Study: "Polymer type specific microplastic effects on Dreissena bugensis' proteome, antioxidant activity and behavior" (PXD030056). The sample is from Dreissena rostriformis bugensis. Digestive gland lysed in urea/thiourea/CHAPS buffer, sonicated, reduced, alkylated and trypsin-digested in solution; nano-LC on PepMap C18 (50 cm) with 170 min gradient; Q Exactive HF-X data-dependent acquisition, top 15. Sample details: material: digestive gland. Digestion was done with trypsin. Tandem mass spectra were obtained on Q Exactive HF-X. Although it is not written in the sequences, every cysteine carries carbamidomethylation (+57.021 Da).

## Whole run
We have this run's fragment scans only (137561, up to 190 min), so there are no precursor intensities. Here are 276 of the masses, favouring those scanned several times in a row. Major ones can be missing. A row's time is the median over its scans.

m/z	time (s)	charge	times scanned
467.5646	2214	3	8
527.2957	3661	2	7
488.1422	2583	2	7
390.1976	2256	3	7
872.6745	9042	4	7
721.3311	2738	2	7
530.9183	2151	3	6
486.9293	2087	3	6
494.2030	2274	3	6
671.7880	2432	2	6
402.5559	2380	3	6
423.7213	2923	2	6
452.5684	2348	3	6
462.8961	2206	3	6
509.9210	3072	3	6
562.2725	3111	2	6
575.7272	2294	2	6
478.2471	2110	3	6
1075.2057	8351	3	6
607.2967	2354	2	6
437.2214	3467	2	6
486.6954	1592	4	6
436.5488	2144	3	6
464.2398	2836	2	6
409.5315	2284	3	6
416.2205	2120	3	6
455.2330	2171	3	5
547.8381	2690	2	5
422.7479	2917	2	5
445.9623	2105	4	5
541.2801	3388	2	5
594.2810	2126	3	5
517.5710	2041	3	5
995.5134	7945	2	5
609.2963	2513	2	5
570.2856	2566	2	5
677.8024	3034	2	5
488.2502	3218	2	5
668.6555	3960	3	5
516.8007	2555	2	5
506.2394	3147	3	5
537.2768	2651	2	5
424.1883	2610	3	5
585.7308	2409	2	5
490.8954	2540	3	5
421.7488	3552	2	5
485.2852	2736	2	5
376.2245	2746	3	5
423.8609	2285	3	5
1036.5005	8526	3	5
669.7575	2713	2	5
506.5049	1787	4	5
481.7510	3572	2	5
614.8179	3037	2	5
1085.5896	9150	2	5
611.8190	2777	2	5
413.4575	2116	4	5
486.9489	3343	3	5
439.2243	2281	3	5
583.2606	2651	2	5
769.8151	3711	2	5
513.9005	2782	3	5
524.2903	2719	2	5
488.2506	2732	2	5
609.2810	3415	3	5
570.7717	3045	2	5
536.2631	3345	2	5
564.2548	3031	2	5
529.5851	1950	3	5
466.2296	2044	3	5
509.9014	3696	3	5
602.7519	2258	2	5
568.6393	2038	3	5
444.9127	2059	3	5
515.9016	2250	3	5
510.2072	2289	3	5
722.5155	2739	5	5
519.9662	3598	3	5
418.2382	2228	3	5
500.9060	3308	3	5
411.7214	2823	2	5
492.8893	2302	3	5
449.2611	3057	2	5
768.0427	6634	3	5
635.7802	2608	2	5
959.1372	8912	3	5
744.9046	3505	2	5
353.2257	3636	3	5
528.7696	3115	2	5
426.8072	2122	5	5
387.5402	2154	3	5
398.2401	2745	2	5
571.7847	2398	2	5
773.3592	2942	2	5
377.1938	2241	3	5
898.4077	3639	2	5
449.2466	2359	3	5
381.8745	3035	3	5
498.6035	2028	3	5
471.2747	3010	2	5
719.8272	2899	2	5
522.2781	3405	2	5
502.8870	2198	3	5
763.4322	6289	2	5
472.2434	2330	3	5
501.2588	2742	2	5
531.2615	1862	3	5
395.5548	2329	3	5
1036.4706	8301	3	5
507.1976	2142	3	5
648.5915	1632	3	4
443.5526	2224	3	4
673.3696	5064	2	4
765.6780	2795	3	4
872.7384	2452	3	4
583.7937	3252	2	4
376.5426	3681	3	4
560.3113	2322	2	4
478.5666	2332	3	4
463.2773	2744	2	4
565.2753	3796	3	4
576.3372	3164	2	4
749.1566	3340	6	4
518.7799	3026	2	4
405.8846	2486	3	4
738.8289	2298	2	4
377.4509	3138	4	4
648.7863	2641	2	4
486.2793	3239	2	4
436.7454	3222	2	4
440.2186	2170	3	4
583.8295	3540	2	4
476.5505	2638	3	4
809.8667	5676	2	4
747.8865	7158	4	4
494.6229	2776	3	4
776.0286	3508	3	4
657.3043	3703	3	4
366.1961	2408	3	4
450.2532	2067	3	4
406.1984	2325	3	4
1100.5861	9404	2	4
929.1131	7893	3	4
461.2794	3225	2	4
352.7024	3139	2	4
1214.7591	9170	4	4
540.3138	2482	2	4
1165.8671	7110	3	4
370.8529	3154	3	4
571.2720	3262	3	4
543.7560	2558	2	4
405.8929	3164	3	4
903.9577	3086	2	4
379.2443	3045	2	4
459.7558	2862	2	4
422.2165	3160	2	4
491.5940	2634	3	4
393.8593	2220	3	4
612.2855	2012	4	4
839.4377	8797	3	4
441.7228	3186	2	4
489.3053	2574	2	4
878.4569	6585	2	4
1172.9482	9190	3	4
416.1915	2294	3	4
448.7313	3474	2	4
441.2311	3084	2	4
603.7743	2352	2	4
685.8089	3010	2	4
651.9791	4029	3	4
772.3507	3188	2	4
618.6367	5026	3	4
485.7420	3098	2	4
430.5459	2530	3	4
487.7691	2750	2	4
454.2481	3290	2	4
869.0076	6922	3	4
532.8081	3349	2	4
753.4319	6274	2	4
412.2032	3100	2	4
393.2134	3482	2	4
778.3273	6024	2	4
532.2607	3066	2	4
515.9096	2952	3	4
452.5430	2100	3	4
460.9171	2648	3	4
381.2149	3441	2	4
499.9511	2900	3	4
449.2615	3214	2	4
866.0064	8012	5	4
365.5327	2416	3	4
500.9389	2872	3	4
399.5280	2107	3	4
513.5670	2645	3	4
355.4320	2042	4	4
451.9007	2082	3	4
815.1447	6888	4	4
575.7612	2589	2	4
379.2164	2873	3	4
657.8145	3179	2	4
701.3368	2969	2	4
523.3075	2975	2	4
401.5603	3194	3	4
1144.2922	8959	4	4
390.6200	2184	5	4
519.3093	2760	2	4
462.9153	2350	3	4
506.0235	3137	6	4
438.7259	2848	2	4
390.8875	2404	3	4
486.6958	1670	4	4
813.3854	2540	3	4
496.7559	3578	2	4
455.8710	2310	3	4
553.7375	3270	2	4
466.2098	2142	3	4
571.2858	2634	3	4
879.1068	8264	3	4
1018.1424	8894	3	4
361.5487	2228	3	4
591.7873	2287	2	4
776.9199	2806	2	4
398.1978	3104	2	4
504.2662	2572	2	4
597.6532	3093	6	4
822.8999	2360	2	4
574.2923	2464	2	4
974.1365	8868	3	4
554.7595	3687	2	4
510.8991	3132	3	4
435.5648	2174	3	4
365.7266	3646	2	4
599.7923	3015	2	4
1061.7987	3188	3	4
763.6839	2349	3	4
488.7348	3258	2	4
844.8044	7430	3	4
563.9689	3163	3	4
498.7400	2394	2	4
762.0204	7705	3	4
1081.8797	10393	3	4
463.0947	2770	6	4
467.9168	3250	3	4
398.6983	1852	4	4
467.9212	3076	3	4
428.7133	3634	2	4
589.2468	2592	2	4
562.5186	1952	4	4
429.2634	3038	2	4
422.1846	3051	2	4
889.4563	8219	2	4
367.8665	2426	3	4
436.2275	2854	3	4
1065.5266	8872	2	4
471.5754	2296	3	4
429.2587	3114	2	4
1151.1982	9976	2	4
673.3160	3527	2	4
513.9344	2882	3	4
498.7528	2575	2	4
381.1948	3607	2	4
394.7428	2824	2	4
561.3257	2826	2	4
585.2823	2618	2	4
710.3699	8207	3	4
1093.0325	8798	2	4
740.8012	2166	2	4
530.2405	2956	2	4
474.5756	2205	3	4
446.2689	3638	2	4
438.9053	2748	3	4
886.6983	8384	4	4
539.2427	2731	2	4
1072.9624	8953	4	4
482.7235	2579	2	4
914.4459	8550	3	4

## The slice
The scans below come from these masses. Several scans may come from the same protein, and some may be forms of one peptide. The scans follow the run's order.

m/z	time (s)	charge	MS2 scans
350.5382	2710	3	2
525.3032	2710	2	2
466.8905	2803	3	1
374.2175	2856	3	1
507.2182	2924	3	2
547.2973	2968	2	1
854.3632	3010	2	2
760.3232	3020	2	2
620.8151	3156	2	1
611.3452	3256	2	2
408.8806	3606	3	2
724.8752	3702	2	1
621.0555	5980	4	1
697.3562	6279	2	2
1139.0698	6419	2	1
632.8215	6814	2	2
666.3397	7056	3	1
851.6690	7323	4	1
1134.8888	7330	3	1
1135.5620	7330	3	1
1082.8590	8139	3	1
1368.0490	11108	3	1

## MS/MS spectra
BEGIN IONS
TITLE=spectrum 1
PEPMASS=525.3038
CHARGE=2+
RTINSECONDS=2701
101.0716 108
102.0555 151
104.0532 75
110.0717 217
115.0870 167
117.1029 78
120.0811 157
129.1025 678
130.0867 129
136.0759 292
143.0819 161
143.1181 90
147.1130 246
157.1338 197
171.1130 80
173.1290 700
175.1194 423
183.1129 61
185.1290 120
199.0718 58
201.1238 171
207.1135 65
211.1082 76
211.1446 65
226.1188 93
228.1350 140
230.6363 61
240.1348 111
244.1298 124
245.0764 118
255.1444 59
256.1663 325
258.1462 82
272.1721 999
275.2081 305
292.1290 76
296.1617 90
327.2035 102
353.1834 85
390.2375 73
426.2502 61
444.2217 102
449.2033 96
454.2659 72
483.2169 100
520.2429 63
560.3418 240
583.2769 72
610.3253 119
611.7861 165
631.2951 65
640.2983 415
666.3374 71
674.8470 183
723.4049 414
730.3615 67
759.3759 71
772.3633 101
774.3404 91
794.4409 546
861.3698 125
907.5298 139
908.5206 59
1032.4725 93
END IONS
Interpreted peaks:
ion	m/z
y1-H2O	129.1025
y7	794.4409
y6	723.4049
b3	256.1663
y2	275.2081
imm Y	136.0759
y1	147.1130
y5	560.3418
a2	115.0870
b2	143.0819
y8	907.5298
y1-NH3	130.0867
b4	327.2035
internal YGLD	449.2033
internal AYG	292.1290
y3	390.2375
y8^2+	454.2659
Candidate: AAIAYGLDKK [0.99]
Protein: Heat shock protein 70 (DPMN_076441, A0A9D3YM93, Dreissena polymorpha)

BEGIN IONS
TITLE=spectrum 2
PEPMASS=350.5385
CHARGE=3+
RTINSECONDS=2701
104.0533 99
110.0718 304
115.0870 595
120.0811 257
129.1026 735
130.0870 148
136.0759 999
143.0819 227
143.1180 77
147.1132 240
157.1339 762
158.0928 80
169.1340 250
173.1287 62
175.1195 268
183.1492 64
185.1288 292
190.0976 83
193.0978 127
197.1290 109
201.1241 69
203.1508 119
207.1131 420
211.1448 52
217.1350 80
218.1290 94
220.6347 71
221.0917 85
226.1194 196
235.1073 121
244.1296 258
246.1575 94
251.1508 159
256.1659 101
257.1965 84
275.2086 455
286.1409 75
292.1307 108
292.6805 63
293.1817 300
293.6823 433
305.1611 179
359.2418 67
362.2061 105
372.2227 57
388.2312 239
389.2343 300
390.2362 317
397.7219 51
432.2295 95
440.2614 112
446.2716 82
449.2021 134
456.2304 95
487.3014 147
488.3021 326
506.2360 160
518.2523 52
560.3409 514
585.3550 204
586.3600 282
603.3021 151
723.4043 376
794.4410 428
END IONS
The same neutral mass as scan 1, in a different charge state and at about the same time. Recurring here: scan 1's b2, b3, y1, y2, y3, y5, y6 and y7.
Interpreted peaks:
ion	m/z
imm Y	136.0759
y1-H2O	129.1026
a2	115.0870
y5	560.3409
y2	275.2086
y7	794.4410
y6	723.4043
y3	390.2362
y1	147.1132
b2	143.0819
y1-NH3	130.0870
internal YGLD	449.2021
internal AYG	292.1307
y6^2+	362.2061
b3	256.1659
y2-H2O	257.1965
internal GLD	286.1409
y3-H2O	372.2227
y7^2+	397.7219
Candidate: AAIAYGLDKK [0.99]
Protein: Heat shock protein 70 (DPMN_076441, A0A9D3YM93, Dreissena polymorpha)

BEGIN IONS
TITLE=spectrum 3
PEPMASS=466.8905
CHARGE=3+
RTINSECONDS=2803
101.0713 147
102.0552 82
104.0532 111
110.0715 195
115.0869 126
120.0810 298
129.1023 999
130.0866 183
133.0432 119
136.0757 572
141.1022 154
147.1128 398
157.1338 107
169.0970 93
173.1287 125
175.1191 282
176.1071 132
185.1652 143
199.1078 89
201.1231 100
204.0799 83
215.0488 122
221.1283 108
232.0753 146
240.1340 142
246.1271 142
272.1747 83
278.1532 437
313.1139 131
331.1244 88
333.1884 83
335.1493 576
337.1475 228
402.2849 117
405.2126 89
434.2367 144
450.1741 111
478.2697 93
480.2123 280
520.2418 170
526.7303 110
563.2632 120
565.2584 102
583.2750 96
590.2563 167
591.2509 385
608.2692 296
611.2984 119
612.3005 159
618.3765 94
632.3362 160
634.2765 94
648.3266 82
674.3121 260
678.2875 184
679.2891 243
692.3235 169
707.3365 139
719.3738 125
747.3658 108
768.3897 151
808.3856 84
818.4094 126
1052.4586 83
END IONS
Interpreted peaks:
ion	m/z
y1-H2O	129.1023
y2	278.1532
y1	147.1128
imm F	120.0810
y5	608.2692
y4	480.2123
b6-H2O	674.3121
y1-NH3	130.0866
b4	520.2418
b6	692.3235
y5-H2O	590.2563
imm Q	101.0713
y6	707.3365
internal QSD-H2O	313.1139
imm M	104.0532
b3	405.2126
internal QSD	331.1244
y7	808.3856
imm E	102.0552
Candidate: KFEDATVQSDMK [0.99]
Protein: Heat shock protein 70 (DPMN_076441, A0A9D3YM93, Dreissena polymorpha)

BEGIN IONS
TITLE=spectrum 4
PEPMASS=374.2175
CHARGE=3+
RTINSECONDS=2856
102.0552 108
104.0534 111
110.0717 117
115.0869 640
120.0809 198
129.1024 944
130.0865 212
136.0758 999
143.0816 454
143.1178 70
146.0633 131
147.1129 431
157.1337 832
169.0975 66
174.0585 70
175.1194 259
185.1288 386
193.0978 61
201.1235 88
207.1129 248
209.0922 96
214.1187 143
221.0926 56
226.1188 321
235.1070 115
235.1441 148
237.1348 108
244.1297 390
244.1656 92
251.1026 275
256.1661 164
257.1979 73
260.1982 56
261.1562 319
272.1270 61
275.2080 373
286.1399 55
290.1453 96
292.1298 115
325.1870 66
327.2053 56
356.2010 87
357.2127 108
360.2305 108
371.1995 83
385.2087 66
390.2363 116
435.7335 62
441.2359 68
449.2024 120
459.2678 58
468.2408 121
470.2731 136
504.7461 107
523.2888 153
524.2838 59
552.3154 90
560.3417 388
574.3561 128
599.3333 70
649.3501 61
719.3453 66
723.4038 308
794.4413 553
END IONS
Compared with scan 2, the neutral mass is about 71.04 Da heavier. Shared peaks include that scan's b2, y1, y2, y3, y5, y6 and y7. Moved by the same mass: scan 2's b3 to 327.2053 (b4 here).
Interpreted peaks:
ion	m/z
imm Y	136.0758
y1-H2O	129.1024
a2	115.0869
y7	794.4413
b2	143.0816
y1	147.1129
y5	560.3417
y2	275.2080
y6	723.4038
y1-NH3	130.0865
internal AAI	256.1661
b3	214.1187
internal YGLD	449.2024
y3	390.2363
internal AYG	292.1298
internal LDK	357.2127
y2-H2O	257.1979
b4	327.2053
internal GLD	286.1399
Candidate: AAAIAYGLDKK [0.99]
Protein: Heat shock protein 70 (DPMN_076441, A0A9D3YM93, Dreissena polymorpha)

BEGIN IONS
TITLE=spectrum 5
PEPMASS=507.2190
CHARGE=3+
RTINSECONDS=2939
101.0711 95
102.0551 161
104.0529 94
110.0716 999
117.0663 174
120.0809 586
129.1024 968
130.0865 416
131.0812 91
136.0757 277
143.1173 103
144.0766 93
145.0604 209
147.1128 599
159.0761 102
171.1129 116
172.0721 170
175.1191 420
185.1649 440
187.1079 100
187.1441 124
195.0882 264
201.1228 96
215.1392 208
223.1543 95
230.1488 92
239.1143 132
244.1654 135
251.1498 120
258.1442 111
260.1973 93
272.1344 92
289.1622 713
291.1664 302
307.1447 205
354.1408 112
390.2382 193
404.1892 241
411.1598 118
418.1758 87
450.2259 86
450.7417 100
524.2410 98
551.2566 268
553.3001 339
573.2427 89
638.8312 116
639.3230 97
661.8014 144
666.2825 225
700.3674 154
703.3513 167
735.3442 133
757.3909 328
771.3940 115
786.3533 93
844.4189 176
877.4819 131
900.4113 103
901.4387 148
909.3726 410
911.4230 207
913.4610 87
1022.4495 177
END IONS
Interpreted peaks:
ion	m/z
imm H	110.0716
y2	289.1622
imm F	120.0809
y1	175.1191
y8	909.3726
y4	551.2566
y3	404.1892
y5	666.2825
b2	145.0604
y9	1022.4495
a2	117.0663
imm E	102.0551
internal GDTH	411.1598
internal DTH	354.1408
y2-NH3	272.1344
Candidate: SGDTHLGGEDFDNR [0.99]
Protein: Heat shock protein 70 (DPMN_076441, A0A9D3YM93, Dreissena polymorpha)

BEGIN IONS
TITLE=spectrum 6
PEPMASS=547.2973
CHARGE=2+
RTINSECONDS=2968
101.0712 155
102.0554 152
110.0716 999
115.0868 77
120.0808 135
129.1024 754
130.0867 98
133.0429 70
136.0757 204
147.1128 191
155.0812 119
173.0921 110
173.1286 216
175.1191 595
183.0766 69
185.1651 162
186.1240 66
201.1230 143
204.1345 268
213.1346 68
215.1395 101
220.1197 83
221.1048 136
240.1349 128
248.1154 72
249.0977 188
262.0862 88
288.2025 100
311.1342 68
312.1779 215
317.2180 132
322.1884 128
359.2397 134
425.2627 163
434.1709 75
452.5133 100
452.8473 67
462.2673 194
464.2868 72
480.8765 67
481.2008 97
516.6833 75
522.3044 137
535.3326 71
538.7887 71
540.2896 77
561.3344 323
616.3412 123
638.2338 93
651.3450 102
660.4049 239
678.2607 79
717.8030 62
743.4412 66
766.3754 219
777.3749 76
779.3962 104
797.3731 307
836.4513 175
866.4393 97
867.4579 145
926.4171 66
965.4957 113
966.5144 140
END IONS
Interpreted peaks:
ion	m/z
y1-H2O	129.1024
y2	204.1345
y1	147.1128
y8	836.4513
imm E	102.0554
imm F	120.0808
y3	317.2180
b2-H2O	240.1349
y9	965.4957
y1-NH3	130.0867
b7	777.3749
y4	464.2868
precursor-NH3^2+	538.7887
y2-H2O	186.1240
Candidate: KETAEAFLGK [0.99]
Protein: Heat shock protein 70 (DPMN_076441, A0A9D3YM93, Dreissena polymorpha)

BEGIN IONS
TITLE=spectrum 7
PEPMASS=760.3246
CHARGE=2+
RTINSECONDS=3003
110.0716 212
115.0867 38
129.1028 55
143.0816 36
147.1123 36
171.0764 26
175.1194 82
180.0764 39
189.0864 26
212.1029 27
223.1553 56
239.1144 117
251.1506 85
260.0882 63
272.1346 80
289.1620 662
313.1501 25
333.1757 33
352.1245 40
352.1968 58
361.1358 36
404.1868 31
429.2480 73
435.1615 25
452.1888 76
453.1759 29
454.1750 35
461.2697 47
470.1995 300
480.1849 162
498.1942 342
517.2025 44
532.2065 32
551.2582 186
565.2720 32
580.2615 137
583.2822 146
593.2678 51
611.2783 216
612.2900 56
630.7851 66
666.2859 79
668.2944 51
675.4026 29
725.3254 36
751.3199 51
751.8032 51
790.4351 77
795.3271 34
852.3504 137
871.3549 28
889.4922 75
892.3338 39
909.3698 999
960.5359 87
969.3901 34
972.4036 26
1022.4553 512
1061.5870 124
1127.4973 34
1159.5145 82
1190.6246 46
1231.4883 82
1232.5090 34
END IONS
The same neutral mass as scan 5, in a different charge state. The peaks in common include scan 5's y1, y2, y3, y4, y5, y8 and y9.
Interpreted peaks:
ion	m/z
y8	909.3698
y2	289.1620
y9	1022.4553
b5	498.1942
a5	470.1995
b6	611.2783
imm H	110.0716
y4	551.2582
b5-H2O	480.1849
a6	583.2822
y7	852.3504
y10^2+	580.2615
internal TH	239.1144
internal HL	251.1506
y10	1159.5145
b12	1231.4883
y1	175.1194
y2-NH3	272.1346
y5	666.2859
y11^2+	630.7851
b3	260.0882
internal THL	352.1968
internal HL-CO	223.1553
b7	668.2944
b6-H2O	593.2678
precursor-H2O^2+	751.3199
b4	361.1358
b8	725.3254
y6	795.3271
b10	969.3901
y3	404.1868
Candidate: SGDTHLGGEDFDNR [0.99]
Protein: Heat shock protein 70 (DPMN_076441, A0A9D3YM93, Dreissena polymorpha)

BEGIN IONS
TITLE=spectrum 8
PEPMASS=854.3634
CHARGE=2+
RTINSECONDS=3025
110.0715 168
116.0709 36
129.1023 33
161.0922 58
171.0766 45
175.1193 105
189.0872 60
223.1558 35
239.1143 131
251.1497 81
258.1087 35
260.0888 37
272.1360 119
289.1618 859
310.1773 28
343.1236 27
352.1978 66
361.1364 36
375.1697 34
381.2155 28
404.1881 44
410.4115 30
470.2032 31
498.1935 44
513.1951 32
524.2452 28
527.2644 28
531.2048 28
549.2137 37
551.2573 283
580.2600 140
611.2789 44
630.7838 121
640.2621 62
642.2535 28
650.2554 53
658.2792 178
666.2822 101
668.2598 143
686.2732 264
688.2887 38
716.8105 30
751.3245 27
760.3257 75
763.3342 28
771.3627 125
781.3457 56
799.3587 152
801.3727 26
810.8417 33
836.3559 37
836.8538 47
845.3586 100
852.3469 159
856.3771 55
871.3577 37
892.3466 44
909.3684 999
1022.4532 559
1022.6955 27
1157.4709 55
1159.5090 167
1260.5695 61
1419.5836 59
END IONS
Against scan 5, this peptide measures about 188.08 Da heavier. Recurring here: that scan's y1, y2, y3, y4, y5, y8 and y9.
Interpreted peaks:
ion	m/z
y8	909.3684
y2	289.1618
y9	1022.4532
y4	551.2573
b7	686.2732
a7	658.2792
imm H	110.0715
y10	1159.5090
y7	852.3469
b8	799.3587
b7-H2O	668.2598
y10^2+	580.2600
internal TH	239.1143
a8	771.3627
y11^2+	630.7838
y2-NH3	272.1360
y1	175.1193
y5	666.2822
precursor-H2O^2+	845.3586
internal HL	251.1497
y14^2+	760.3257
internal THL	352.1978
y11	1260.5695
b2	189.0872
a2	161.0922
b8-H2O	781.3457
b9	856.3771
b12	1157.4709
b2-H2O	171.0766
y3	404.1881
y8-NH3	892.3466
internal SGD	260.0888
b6	549.2137
internal TSGD	361.1364
b3-H2O	258.1087
internal HL-CO	223.1558
y15^2+	810.8417
y13^2+	716.8105
b6-H2O	531.2048
y14-H2O^2+	751.3245
Candidate: STSGDTHLGGEDFDNR [0.99]
Protein: Heat shock protein 70 (DPMN_076441, A0A9D3YM93, Dreissena polymorpha)

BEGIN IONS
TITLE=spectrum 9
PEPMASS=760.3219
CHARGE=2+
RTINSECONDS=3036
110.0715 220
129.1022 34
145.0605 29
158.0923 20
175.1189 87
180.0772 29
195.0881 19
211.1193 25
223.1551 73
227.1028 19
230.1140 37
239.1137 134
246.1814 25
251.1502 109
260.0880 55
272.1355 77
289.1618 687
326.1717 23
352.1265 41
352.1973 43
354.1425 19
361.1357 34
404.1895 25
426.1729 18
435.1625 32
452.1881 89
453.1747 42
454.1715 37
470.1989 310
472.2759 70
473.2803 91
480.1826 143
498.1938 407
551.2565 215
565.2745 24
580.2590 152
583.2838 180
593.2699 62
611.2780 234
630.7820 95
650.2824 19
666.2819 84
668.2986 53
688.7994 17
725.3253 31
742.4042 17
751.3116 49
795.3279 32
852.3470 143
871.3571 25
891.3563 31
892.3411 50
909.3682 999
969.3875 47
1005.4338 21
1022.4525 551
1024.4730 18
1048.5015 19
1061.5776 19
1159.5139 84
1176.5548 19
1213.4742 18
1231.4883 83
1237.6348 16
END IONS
Same precursor as scan 7. Recurring here: scan 7's y5, y6, y7, y8, y9, y10, y10^2+ and y11^2+.
Interpreted peaks:
ion	m/z
y8	909.3682
y2	289.1618
y9	1022.4525
b5	498.1938
a5	470.1989
b6	611.2780
imm H	110.0715
y4	551.2565
a6	583.2838
y10^2+	580.2590
y7	852.3470
b5-H2O	480.1826
internal TH	239.1137
internal HL	251.1502
y11^2+	630.7820
y1	175.1189
y5	666.2819
y10	1159.5139
b12	1231.4883
y2-NH3	272.1355
internal HL-CO	223.1551
b6-H2O	593.2699
b3	260.0880
b7	668.2986
y8-NH3	892.3411
precursor-H2O^2+	751.3116
b10	969.3875
internal THL	352.1973
b4	361.1357
y6	795.3279
b8	725.3253
y8-H2O	891.3563
b2	145.0605
internal TH-CO	211.1193
y3	404.1895
y9-NH3	1005.4338
y1-NH3	158.0923
internal DTH	354.1425
b7-H2O	650.2824
b12-H2O	1213.4742
Candidate: SGDTHLGGEDFDNR [0.99]
Protein: Heat shock protein 70 (DPMN_076441, A0A9D3YM93, Dreissena polymorpha)

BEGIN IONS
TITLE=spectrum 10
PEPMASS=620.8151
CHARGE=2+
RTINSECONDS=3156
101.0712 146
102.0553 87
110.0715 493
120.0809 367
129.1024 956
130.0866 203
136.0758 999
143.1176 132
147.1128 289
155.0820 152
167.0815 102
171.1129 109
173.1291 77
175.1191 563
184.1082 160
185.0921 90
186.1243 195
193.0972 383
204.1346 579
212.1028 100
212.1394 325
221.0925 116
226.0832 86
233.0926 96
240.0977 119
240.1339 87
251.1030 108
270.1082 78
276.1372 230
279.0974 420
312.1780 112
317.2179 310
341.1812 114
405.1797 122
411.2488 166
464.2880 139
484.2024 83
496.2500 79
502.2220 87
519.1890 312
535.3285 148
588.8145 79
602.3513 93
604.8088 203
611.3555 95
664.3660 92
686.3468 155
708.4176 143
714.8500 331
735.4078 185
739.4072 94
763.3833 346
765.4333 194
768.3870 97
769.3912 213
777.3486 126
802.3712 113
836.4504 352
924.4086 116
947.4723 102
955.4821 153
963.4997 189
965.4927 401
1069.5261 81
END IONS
Against scan 6, this peptide measures about 147.04 Da heavier. Recurring here: scan 6's y1, y2, y3, y4, y8 and y9. Shifted by that mass: that scan's b7 to 924.4086 (b8 here).
Interpreted peaks:
ion	m/z
y1-H2O	129.1024
y2	204.1346
y9	965.4927
imm F	120.0809
y8	836.4504
b2-CH4SO	212.1394
y3	317.2179
y1	147.1128
b2	276.1372
y1-NH3	130.0866
y2-H2O	186.1243
y7	735.4078
y5	535.3285
y4	464.2880
b7	777.3486
b3	405.1797
b8	924.4086
b3-CH4SO	341.1812
y6	664.3660
imm E	102.0553
precursor-CH4SO^2+	588.8145
Candidate: M[+15.9949]KETAEAFLGK [0.99]
Protein: Heat shock protein 70 (DPMN_076441, A0A9D3YM93, Dreissena polymorpha)

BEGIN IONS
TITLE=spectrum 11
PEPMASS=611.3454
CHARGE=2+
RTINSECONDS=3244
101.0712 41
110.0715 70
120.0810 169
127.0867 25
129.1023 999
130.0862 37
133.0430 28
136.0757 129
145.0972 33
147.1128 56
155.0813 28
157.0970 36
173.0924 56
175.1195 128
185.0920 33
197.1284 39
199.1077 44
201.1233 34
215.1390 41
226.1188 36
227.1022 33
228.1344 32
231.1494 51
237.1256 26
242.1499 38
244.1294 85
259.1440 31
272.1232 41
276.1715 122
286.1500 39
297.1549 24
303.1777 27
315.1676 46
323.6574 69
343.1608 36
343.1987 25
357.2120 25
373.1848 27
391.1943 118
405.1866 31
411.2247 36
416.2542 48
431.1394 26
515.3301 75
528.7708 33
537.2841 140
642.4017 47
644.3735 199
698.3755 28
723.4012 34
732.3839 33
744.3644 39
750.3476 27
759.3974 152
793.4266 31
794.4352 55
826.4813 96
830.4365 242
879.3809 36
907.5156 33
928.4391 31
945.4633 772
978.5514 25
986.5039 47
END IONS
Relative to scan 4, this peptide measures about 101.05 Da heavier. Recurring here: that scan's y1, y6 and y7. Shifted by that mass: that scan's b2 to 244.1294 (b3 here), b3 to 315.1676 (b4 here).
Interpreted peaks:
ion	m/z
y1-H2O	129.1023
imm Y	136.0757
b3	244.1294
b2	173.0924
y1	147.1128
y7	794.4352
b4	315.1676
y1-NH3	130.0862
b3-H2O	226.1188
y6	723.4012
a2	145.0972
y8	907.5156
b2-H2O	155.0813
y9	978.5514
b4-H2O	297.1549
Candidate: TAAAIAYGLDKK [0.90]
Protein: Heat shock protein 70 (DPMN_076441, A0A9D3YM93, Dreissena polymorpha)

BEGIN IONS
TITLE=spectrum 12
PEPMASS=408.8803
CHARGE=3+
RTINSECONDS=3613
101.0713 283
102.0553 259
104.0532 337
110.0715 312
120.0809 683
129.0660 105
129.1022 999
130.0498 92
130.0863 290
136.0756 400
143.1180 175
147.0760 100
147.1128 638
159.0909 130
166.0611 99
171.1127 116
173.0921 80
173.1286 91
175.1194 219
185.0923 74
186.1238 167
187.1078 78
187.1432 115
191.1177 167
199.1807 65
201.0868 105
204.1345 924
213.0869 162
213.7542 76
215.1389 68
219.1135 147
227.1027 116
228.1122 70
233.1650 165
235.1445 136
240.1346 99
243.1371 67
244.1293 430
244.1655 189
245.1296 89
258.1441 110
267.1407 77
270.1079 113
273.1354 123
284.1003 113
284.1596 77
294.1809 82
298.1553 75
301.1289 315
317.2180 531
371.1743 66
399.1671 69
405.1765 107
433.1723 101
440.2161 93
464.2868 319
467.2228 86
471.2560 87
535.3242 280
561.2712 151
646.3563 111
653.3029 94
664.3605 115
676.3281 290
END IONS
Relative to scan 10, the neutral mass is about 16.00 Da lighter. Recurring here: scan 10's y1, y2, y3, y4, y5 and y6.
Interpreted peaks:
ion	m/z
y1-H2O	129.1022
y2	204.1345
imm F	120.0809
y1	147.1128
y3	317.2180
imm M	104.0532
y4	464.2868
y1-NH3	130.0863
y5	535.3242
imm E	102.0553
y2-H2O	186.1238
b5	561.2712
y6	664.3605
y6-H2O	646.3563
y2-NH3	187.1078
b3-H2O	371.1743
Candidate: MKETAEAFLGK [0.99]
Protein: Heat shock protein 70 (DPMN_076441, A0A9D3YM93, Dreissena polymorpha)

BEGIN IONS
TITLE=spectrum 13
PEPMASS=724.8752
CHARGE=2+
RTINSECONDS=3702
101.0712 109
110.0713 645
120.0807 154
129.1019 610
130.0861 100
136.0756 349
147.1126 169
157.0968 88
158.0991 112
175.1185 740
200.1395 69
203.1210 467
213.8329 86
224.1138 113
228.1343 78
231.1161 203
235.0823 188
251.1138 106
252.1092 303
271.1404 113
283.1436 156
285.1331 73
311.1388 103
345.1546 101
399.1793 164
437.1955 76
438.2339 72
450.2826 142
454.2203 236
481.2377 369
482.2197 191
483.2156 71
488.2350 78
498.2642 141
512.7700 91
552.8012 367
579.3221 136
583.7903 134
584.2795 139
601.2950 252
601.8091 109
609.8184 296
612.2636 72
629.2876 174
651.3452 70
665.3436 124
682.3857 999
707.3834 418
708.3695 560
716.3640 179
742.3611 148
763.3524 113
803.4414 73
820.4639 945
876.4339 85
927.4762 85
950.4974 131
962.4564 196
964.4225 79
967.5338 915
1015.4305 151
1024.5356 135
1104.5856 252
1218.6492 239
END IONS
Interpreted peaks:
ion	m/z
y6	820.4639
y7	967.5338
y1	175.1185
imm H	110.0713
a2	203.1210
y5	707.3834
y8^2+	552.8012
internal NH	252.1092
y9^2+	609.8184
y8	1104.5856
y9	1218.6492
a4	454.2203
b2	231.1161
b4	482.2197
precursor-NH3^2+	716.3640
b5	629.2876
internal NHF	399.1793
imm F	120.0807
b6	742.3611
y3	450.2826
y4	579.3221
y7-NH3	950.4974
internal NH-CO	224.1138
imm Q	101.0712
b3	345.1546
internal HF	285.1331
y6-NH3	803.4414
b5-NH3	612.2636
Candidate: MVNHFIQEFKR [0.99]
Protein: Heat shock protein 70 (DPMN_076441, A0A9D3YM93, Dreissena polymorpha)

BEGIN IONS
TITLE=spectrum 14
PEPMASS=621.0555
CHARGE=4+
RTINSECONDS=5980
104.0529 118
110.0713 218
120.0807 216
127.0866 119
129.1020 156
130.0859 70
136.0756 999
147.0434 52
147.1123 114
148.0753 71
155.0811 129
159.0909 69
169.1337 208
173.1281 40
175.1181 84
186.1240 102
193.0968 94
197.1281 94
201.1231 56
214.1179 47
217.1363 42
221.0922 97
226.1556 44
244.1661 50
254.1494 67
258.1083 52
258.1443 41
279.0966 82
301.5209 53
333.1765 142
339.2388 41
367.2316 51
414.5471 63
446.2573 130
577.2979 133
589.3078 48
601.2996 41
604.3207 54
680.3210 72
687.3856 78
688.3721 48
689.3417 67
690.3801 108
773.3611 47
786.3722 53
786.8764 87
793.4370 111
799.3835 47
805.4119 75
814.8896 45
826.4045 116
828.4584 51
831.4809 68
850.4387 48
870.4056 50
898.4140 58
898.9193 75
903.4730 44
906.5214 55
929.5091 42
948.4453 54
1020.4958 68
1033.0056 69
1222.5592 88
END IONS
Interpreted peaks:
ion	m/z
imm Y	136.0756
imm H	110.0713
internal PV-CO	169.1337
y1-H2O	129.1020
y3	333.1765
y5	577.2979
y4	446.2573
internal GP	155.0811
internal GP-CO	127.0866
imm M	104.0529
y1	147.1123
y6	690.3801
b2	221.0922
internal PV	197.1281
a2	193.0968
y11	1222.5592
y7	805.4119
y16^2+ M+1	898.9193
y12^2+	680.3210
y1-NH3	130.0859
y19^2+	1033.0056
y9	1020.4958
internal GPV	254.1494
y16^2+	898.4140
internal PVGL	367.2316
y2-H2O	258.1443
Candidate: YGPVGLVHIDAHSDTNDLMLGEK [0.99]
Protein: Agmatinase (DPMN_133026, A0A9D4FZD3, Dreissena polymorpha)

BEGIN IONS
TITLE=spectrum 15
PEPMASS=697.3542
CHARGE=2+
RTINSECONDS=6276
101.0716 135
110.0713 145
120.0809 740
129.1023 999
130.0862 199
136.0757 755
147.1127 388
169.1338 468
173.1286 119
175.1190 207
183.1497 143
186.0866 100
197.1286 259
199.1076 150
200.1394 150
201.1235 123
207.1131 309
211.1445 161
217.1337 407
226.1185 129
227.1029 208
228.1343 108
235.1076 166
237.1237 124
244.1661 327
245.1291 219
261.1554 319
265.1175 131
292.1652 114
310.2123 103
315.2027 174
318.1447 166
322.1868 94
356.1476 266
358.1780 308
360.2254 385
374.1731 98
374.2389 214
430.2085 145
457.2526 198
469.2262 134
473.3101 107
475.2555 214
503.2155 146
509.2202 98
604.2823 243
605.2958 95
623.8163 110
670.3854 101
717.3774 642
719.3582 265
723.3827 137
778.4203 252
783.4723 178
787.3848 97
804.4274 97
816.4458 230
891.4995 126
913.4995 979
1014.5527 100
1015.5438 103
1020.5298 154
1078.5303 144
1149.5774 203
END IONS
Interpreted peaks:
ion	m/z
y1-H2O	129.1023
imm F	120.0809
a2	217.1337
y1	147.1127
y2	261.1554
internal PEE	356.1476
y7	778.4203
b2	245.1291
y3	374.2389
y10	1149.5774
y1-NH3	130.0862
y9	1020.5298
b4	503.2155
internal PEEI	469.2262
y8	891.4995
y11^2+	623.8163
y4	473.3101
b3	374.1731
Candidate: FPEEISSMVLNK [0.99]
Protein: Heat shock protein 70 (DPMN_076441, A0A9D3YM93, Dreissena polymorpha)

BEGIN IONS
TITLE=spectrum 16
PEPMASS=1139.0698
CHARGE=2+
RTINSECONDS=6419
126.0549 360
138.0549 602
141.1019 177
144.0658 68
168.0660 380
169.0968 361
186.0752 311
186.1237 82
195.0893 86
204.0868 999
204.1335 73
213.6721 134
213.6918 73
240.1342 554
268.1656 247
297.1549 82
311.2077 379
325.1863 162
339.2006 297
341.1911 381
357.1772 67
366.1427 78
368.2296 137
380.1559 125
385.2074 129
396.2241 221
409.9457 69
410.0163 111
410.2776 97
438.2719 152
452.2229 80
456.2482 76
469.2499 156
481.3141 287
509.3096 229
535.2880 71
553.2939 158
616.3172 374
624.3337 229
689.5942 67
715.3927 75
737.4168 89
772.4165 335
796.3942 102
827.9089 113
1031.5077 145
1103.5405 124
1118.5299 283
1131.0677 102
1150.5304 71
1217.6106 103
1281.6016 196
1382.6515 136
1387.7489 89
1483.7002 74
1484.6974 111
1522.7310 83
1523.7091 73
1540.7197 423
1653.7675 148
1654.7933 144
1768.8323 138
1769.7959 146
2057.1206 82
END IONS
Interpreted peaks:
ion	m/z
b3	240.1342
y14	1540.7197
y3	341.1911
a4	311.2077
y5	616.3172
b2	169.0968
y7	772.4165
b4	339.2006
a6	481.3141
y10	1118.5299
internal PAV	268.1656
b6	509.3096
b7	624.3337
b5	396.2241
y11	1281.6016
a2	141.1019
internal PAVG	325.1863
internal PAVGID	553.2939
y4	469.2499
internal PAVGI	438.2719
y9	1031.5077
y16	1768.8323
a5	368.2296
y12	1382.6515
internal VGID	385.2074
y21^2+	1103.5405
y13 M+1	1484.6974
b8	737.4168
internal HG	195.0893
y2-H2O	186.1237
y4-NH3	452.2229
y6	715.3927
y13	1483.7002
y2	204.1335
y14-NH3	1523.7091
Candidate: APAVGIDLGTTYSCVGVFQHGK [0.99]
Protein: Heat shock protein 70 (DPMN_076441, A0A9D3YM93, Dreissena polymorpha)

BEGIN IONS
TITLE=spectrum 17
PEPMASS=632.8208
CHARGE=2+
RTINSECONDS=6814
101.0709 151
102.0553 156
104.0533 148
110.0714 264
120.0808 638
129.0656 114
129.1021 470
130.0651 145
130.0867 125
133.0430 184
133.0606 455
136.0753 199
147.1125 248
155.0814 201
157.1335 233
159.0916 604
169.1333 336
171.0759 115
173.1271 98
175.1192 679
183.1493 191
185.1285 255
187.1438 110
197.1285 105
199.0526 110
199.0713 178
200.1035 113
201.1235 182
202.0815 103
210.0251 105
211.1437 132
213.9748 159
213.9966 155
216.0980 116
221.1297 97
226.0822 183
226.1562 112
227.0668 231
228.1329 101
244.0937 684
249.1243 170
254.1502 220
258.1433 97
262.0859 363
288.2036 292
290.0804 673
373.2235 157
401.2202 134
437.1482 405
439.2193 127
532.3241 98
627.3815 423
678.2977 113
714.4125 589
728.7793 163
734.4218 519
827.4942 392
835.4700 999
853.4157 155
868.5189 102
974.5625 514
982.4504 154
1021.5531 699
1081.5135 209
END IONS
Interpreted peaks: nothing assigned
Candidate: no reliable match

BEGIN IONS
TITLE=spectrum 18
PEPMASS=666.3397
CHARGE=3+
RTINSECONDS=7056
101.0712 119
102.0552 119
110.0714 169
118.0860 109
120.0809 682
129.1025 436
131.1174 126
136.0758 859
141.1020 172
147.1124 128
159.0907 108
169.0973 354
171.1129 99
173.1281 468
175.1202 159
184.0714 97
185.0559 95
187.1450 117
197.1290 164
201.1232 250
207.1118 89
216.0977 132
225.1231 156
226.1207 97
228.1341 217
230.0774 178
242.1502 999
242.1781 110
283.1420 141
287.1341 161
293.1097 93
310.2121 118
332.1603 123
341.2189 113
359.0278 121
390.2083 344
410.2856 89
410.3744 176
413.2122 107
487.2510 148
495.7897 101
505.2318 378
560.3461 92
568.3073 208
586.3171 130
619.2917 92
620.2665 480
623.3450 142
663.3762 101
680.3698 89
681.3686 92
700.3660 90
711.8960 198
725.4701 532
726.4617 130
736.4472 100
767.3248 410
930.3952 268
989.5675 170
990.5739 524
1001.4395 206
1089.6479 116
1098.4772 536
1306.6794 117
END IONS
Interpreted peaks:
ion	m/z
imm Y	136.0758
imm F	120.0809
y9	1098.4772
y5	620.2665
a2	173.1281
y6	767.3248
y4	505.2318
y3	390.2083
y7	930.3952
b2	201.1232
b6-H2O	568.3073
y8	1001.4395
internal TNA	287.1341
y1	175.1202
b5	487.2510
b6	586.3171
internal PAY	332.1603
imm Q	101.0712
Candidate: TVTNAVITVPAYFN[+0.9840]DSQR [0.99]
Protein: Heat shock protein 70 (DPMN_076441, A0A9D3YM93, Dreissena polymorpha)

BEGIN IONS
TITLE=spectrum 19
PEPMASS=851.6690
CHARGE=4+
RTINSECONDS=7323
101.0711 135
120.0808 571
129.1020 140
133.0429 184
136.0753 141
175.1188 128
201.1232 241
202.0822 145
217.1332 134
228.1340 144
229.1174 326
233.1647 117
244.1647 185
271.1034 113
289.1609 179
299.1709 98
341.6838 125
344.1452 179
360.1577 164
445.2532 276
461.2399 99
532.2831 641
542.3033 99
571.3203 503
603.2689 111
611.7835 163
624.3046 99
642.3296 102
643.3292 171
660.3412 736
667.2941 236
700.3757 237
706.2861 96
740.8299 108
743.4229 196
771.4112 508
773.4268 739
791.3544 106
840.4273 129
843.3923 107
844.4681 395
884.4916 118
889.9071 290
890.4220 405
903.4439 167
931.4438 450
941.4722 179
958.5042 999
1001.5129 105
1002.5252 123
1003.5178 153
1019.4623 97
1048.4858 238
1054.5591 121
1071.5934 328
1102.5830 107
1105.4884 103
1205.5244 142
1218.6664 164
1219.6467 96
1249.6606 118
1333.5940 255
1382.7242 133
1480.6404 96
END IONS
Interpreted peaks:
ion	m/z
b2-NH3^2+	120.0808
b8	771.4112
b9	931.4438
b7	700.3757
y2	244.1647
imm C(cam)	133.0429
a9	903.4439
imm Y	136.0753
y1-H2O	129.1020
imm Q	101.0711
y12	1382.7242
b7-H2O^2+	341.6838
y7	884.4916
b5	542.3033
Candidate: RVNTATGACPFDSMQVADVGDVNLNLYHLPK at M+1 [0.55]; anything else [0.45]
Protein: Agmatinase (DPMN_133026, A0A9D4FZD3, Dreissena polymorpha), if the peptide is right

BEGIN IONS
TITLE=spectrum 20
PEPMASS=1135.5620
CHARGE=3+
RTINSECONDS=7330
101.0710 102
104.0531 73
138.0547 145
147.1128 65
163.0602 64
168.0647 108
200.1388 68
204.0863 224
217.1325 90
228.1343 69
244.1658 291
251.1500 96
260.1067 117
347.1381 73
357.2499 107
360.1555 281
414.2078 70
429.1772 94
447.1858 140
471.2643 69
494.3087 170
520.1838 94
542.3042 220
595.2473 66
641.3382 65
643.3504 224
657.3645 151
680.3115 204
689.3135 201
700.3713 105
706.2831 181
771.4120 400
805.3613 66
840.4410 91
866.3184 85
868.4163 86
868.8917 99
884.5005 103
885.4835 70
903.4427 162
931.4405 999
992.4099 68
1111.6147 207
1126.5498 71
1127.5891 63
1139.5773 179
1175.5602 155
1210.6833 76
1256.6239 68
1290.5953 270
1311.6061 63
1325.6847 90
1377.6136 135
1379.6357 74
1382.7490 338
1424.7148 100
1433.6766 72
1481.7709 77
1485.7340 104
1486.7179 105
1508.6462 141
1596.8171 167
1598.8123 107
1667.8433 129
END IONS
Interpreted peaks:
ion	m/z
b9	931.4405
b8	771.4120
y12	1382.7490
y2	244.1658
internal PFD	360.1555
b12	1290.5953
b6	643.3504
b5	542.3042
y9	1111.6147
b13-H2O^2+	680.3115
b13^2+	689.3135
internal PFDSMQ	706.2831
y4	494.3087
y14	1596.8171
a9	903.4427
b11	1175.5602
y5	657.3645
b14	1508.6462
internal PFDS	447.1858
b13	1377.6136
y15	1667.8433
internal MQ	260.1067
y3	357.2499
b7	700.3713
y7	884.5005
imm Q	101.0710
internal HL	251.1500
internal CPFD	520.1838
y10	1210.6833
internal SMQ	347.1381
imm M	104.0531
b4	471.2643
internal QV	228.1343
internal QV-CO	200.1388
y1	147.1128
Candidate: RVNTATGACPFDSMQVADVGDVNLNLYHLPK at M+2 [0.95]
Protein: Agmatinase (DPMN_133026, A0A9D4FZD3, Dreissena polymorpha)

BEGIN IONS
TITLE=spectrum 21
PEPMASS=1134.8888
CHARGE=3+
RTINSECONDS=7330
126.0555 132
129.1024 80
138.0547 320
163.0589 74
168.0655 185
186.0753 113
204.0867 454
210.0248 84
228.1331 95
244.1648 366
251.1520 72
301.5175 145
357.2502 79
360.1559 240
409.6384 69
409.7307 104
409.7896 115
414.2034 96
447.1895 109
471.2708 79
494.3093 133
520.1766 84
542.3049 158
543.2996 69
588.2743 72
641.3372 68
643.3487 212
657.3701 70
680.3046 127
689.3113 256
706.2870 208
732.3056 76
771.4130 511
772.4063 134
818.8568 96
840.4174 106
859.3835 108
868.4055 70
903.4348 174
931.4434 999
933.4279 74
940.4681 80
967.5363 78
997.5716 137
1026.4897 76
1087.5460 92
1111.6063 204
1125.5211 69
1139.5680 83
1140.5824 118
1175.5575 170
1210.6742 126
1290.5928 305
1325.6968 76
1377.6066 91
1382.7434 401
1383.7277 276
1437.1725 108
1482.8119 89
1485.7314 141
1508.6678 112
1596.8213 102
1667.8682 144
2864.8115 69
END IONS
Interpreted peaks:
ion	m/z
b9	931.4434
b8	771.4130
y12	1382.7434
y2	244.1648
b12	1290.5928
b13^2+	689.3113
internal PFD	360.1559
b6	643.3487
internal PFDSMQ	706.2870
y9	1111.6063
b11	1175.5575
b5	542.3049
y15	1667.8682
y8	997.5716
y4	494.3093
b13-H2O^2+	680.3046
y10	1210.6742
b14	1508.6678
b16-H2O^2+	859.3835
y14	1596.8213
b15^2+	818.8568
internal QV	228.1331
b13	1377.6066
y1-H2O	129.1024
y3	357.2502
b4	471.2708
y11	1325.6968
b11^2+	588.2743
b16^2+	868.4055
y5	657.3701
Candidate: RVNTATGACPFDSMQVADVGDVNLNLYHLPK [0.99]
Protein: Agmatinase (DPMN_133026, A0A9D4FZD3, Dreissena polymorpha)

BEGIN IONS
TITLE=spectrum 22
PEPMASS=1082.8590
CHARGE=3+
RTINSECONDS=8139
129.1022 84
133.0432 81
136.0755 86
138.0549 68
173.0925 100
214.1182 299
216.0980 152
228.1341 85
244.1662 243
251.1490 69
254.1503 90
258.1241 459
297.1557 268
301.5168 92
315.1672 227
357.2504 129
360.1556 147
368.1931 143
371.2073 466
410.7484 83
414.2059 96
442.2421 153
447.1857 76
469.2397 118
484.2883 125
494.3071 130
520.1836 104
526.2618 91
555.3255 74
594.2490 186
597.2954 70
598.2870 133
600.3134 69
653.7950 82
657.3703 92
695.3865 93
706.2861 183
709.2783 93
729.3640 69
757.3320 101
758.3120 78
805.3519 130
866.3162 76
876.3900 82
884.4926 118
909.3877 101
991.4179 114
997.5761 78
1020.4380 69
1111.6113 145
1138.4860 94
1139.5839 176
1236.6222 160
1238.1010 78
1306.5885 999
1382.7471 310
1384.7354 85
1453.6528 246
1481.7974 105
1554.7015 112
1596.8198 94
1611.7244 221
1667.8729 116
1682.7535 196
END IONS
Against scan 21, this peptide measures about 156.09 Da lighter. Recurring here: scan 21's y3, y4, y5, y8, y9, y12, y14 and y15.
Interpreted peaks:
ion	m/z
y12	1382.7471
b2	214.1182
b3-H2O	297.1557
y2	244.1662
b3	315.1672
internal PFDSMQ	706.2861
y22^2+	1236.6222
internal PFD	360.1556
y9	1111.6113
b4-H2O	368.1931
b7-NH3	598.2870
y4	494.3071
y3	357.2504
b5-H2O	469.2397
y7	884.4926
y15	1667.8729
y13	1481.7974
internal CPFD	520.1836
b8-H2O	757.3320
y14	1596.8198
y5	657.3703
b6-H2O	526.2618
imm Y	136.0755
y1-H2O	129.1022
imm C(cam)	133.0432
b8-NH3	758.3120
y8	997.5761
internal PFDS	447.1857
b7-H2O	597.2954
Candidate: VNTATGACPFDSMQVADVGDVNLNLYHLPK [0.90]
Protein: Agmatinase (DPMN_133026, A0A9D4FZD3, Dreissena polymorpha)

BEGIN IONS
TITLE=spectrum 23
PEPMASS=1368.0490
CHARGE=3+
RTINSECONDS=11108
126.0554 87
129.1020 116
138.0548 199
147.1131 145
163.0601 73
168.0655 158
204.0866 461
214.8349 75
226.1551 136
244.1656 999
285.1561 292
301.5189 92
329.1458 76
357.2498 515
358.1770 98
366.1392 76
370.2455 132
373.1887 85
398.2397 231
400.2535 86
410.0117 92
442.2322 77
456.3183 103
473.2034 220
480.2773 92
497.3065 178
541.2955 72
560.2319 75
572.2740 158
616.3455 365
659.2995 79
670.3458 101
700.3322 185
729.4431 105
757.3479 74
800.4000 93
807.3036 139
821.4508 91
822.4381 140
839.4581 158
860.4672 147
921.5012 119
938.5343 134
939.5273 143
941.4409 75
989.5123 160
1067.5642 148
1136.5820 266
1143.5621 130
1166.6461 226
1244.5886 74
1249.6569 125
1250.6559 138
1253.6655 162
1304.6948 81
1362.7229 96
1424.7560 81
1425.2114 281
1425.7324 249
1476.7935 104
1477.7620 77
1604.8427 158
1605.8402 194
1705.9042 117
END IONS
Interpreted peaks:
ion	m/z
y2	244.1656
y3	357.2498
y5	616.3455
b3	285.1561
y9	1136.5820
b4	398.2397
b12	1166.6461
internal PPYD	473.2034
y14 M+1	1605.8402
internal PPYDVQ	700.3322
b5	497.3065
b13	1253.6655
y8	989.5123
y14	1604.8427
internal PPYDV	572.2740
b9	839.4581
b11	1067.5642
y7	860.4672
y1	147.1131
b9-NH3	822.4381
y10 M+1	1250.6559
y2-H2O	226.1551
b10	938.5343
a4	370.2455
y10	1249.6569
b10-NH3	921.5012
y15	1705.9042
y1-H2O	129.1020
y6	729.4431
y12	1476.7935
y4	456.3183
internal PPY	358.1770
b5-NH3	480.2773
b9-H2O	821.4508
internal LCV	373.1887
y26^2+	1424.7560
internal VGGD	329.1458
Candidate: GLNIVGGDLVEVSPPYDVQGTTALTGANLLFEMLCVLPK at M+1 [0.95]
Protein: Agmatinase (DPMN_133026, A0A9D4FZD3, Dreissena polymorpha)

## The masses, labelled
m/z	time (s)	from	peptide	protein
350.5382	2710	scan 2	AAIAYGLDKK	Heat shock protein 70 (A0A9D3YM93)
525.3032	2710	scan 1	AAIAYGLDKK	Heat shock protein 70 (A0A9D3YM93)
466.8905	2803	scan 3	KFEDATVQSDMK	Heat shock protein 70 (A0A9D3YM93)
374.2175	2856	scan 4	AAAIAYGLDKK	Heat shock protein 70 (A0A9D3YM93)
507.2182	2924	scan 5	SGDTHLGGEDFDNR	Heat shock protein 70 (A0A9D3YM93)
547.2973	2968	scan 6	KETAEAFLGK	Heat shock protein 70 (A0A9D3YM93)
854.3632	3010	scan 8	STSGDTHLGGEDFDNR	Heat shock protein 70 (A0A9D3YM93)
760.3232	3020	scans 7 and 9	SGDTHLGGEDFDNR	Heat shock protein 70 (A0A9D3YM93)
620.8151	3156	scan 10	M[+15.9949]KETAEAFLGK	Heat shock protein 70 (A0A9D3YM93)
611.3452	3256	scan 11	TAAAIAYGLDKK	Heat shock protein 70 (A0A9D3YM93)
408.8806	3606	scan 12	MKETAEAFLGK	Heat shock protein 70 (A0A9D3YM93)
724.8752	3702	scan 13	MVNHFIQEFKR	Heat shock protein 70 (A0A9D3YM93)
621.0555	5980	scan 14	YGPVGLVHIDAHSDTNDLMLGEK	Agmatinase (A0A9D4FZD3)
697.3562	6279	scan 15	FPEEISSMVLNK	Heat shock protein 70 (A0A9D3YM93)
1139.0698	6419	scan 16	APAVGIDLGTTYSCVGVFQHGK	Heat shock protein 70 (A0A9D3YM93)
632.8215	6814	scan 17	not assigned	-
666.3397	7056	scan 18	TVTNAVITVPAYFN[+0.9840]DSQR	Heat shock protein 70 (A0A9D3YM93)
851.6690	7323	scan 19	RVNTATGACPFDSMQVADVGDVNLNLYHLPK at M+1 (uncertain)	Agmatinase (A0A9D4FZD3), if the peptide is right
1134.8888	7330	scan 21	RVNTATGACPFDSMQVADVGDVNLNLYHLPK	Agmatinase (A0A9D4FZD3)
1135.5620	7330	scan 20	RVNTATGACPFDSMQVADVGDVNLNLYHLPK at M+2	Agmatinase (A0A9D4FZD3)
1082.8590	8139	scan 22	VNTATGACPFDSMQVADVGDVNLNLYHLPK	Agmatinase (A0A9D4FZD3)
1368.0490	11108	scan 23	GLNIVGGDLVEVSPPYDVQGTTALTGANLLFEMLCVLPK at M+1	Agmatinase (A0A9D4FZD3)

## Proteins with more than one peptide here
- Scans 1, 2, 3, 4, 5, 6, 7, 8, 9, 10, 11, 12, 13, 15, 16 and 18: 12 peptides of Heat shock protein 70 (DPMN_076441, A0A9D3YM93, Dreissena polymorpha). These scans cover residues 4-25, 77-88, 115-155, 177-188 and 221-247 of its 445 residues.
- Scans 14, 20, 21, 22 and 23: 4 peptides of Agmatinase (DPMN_133026, A0A9D4FZD3, Dreissena polymorpha). These scans cover residues 43-73, 113-135 and 247-285 of its 291 residues. Scan 19 may belong here too.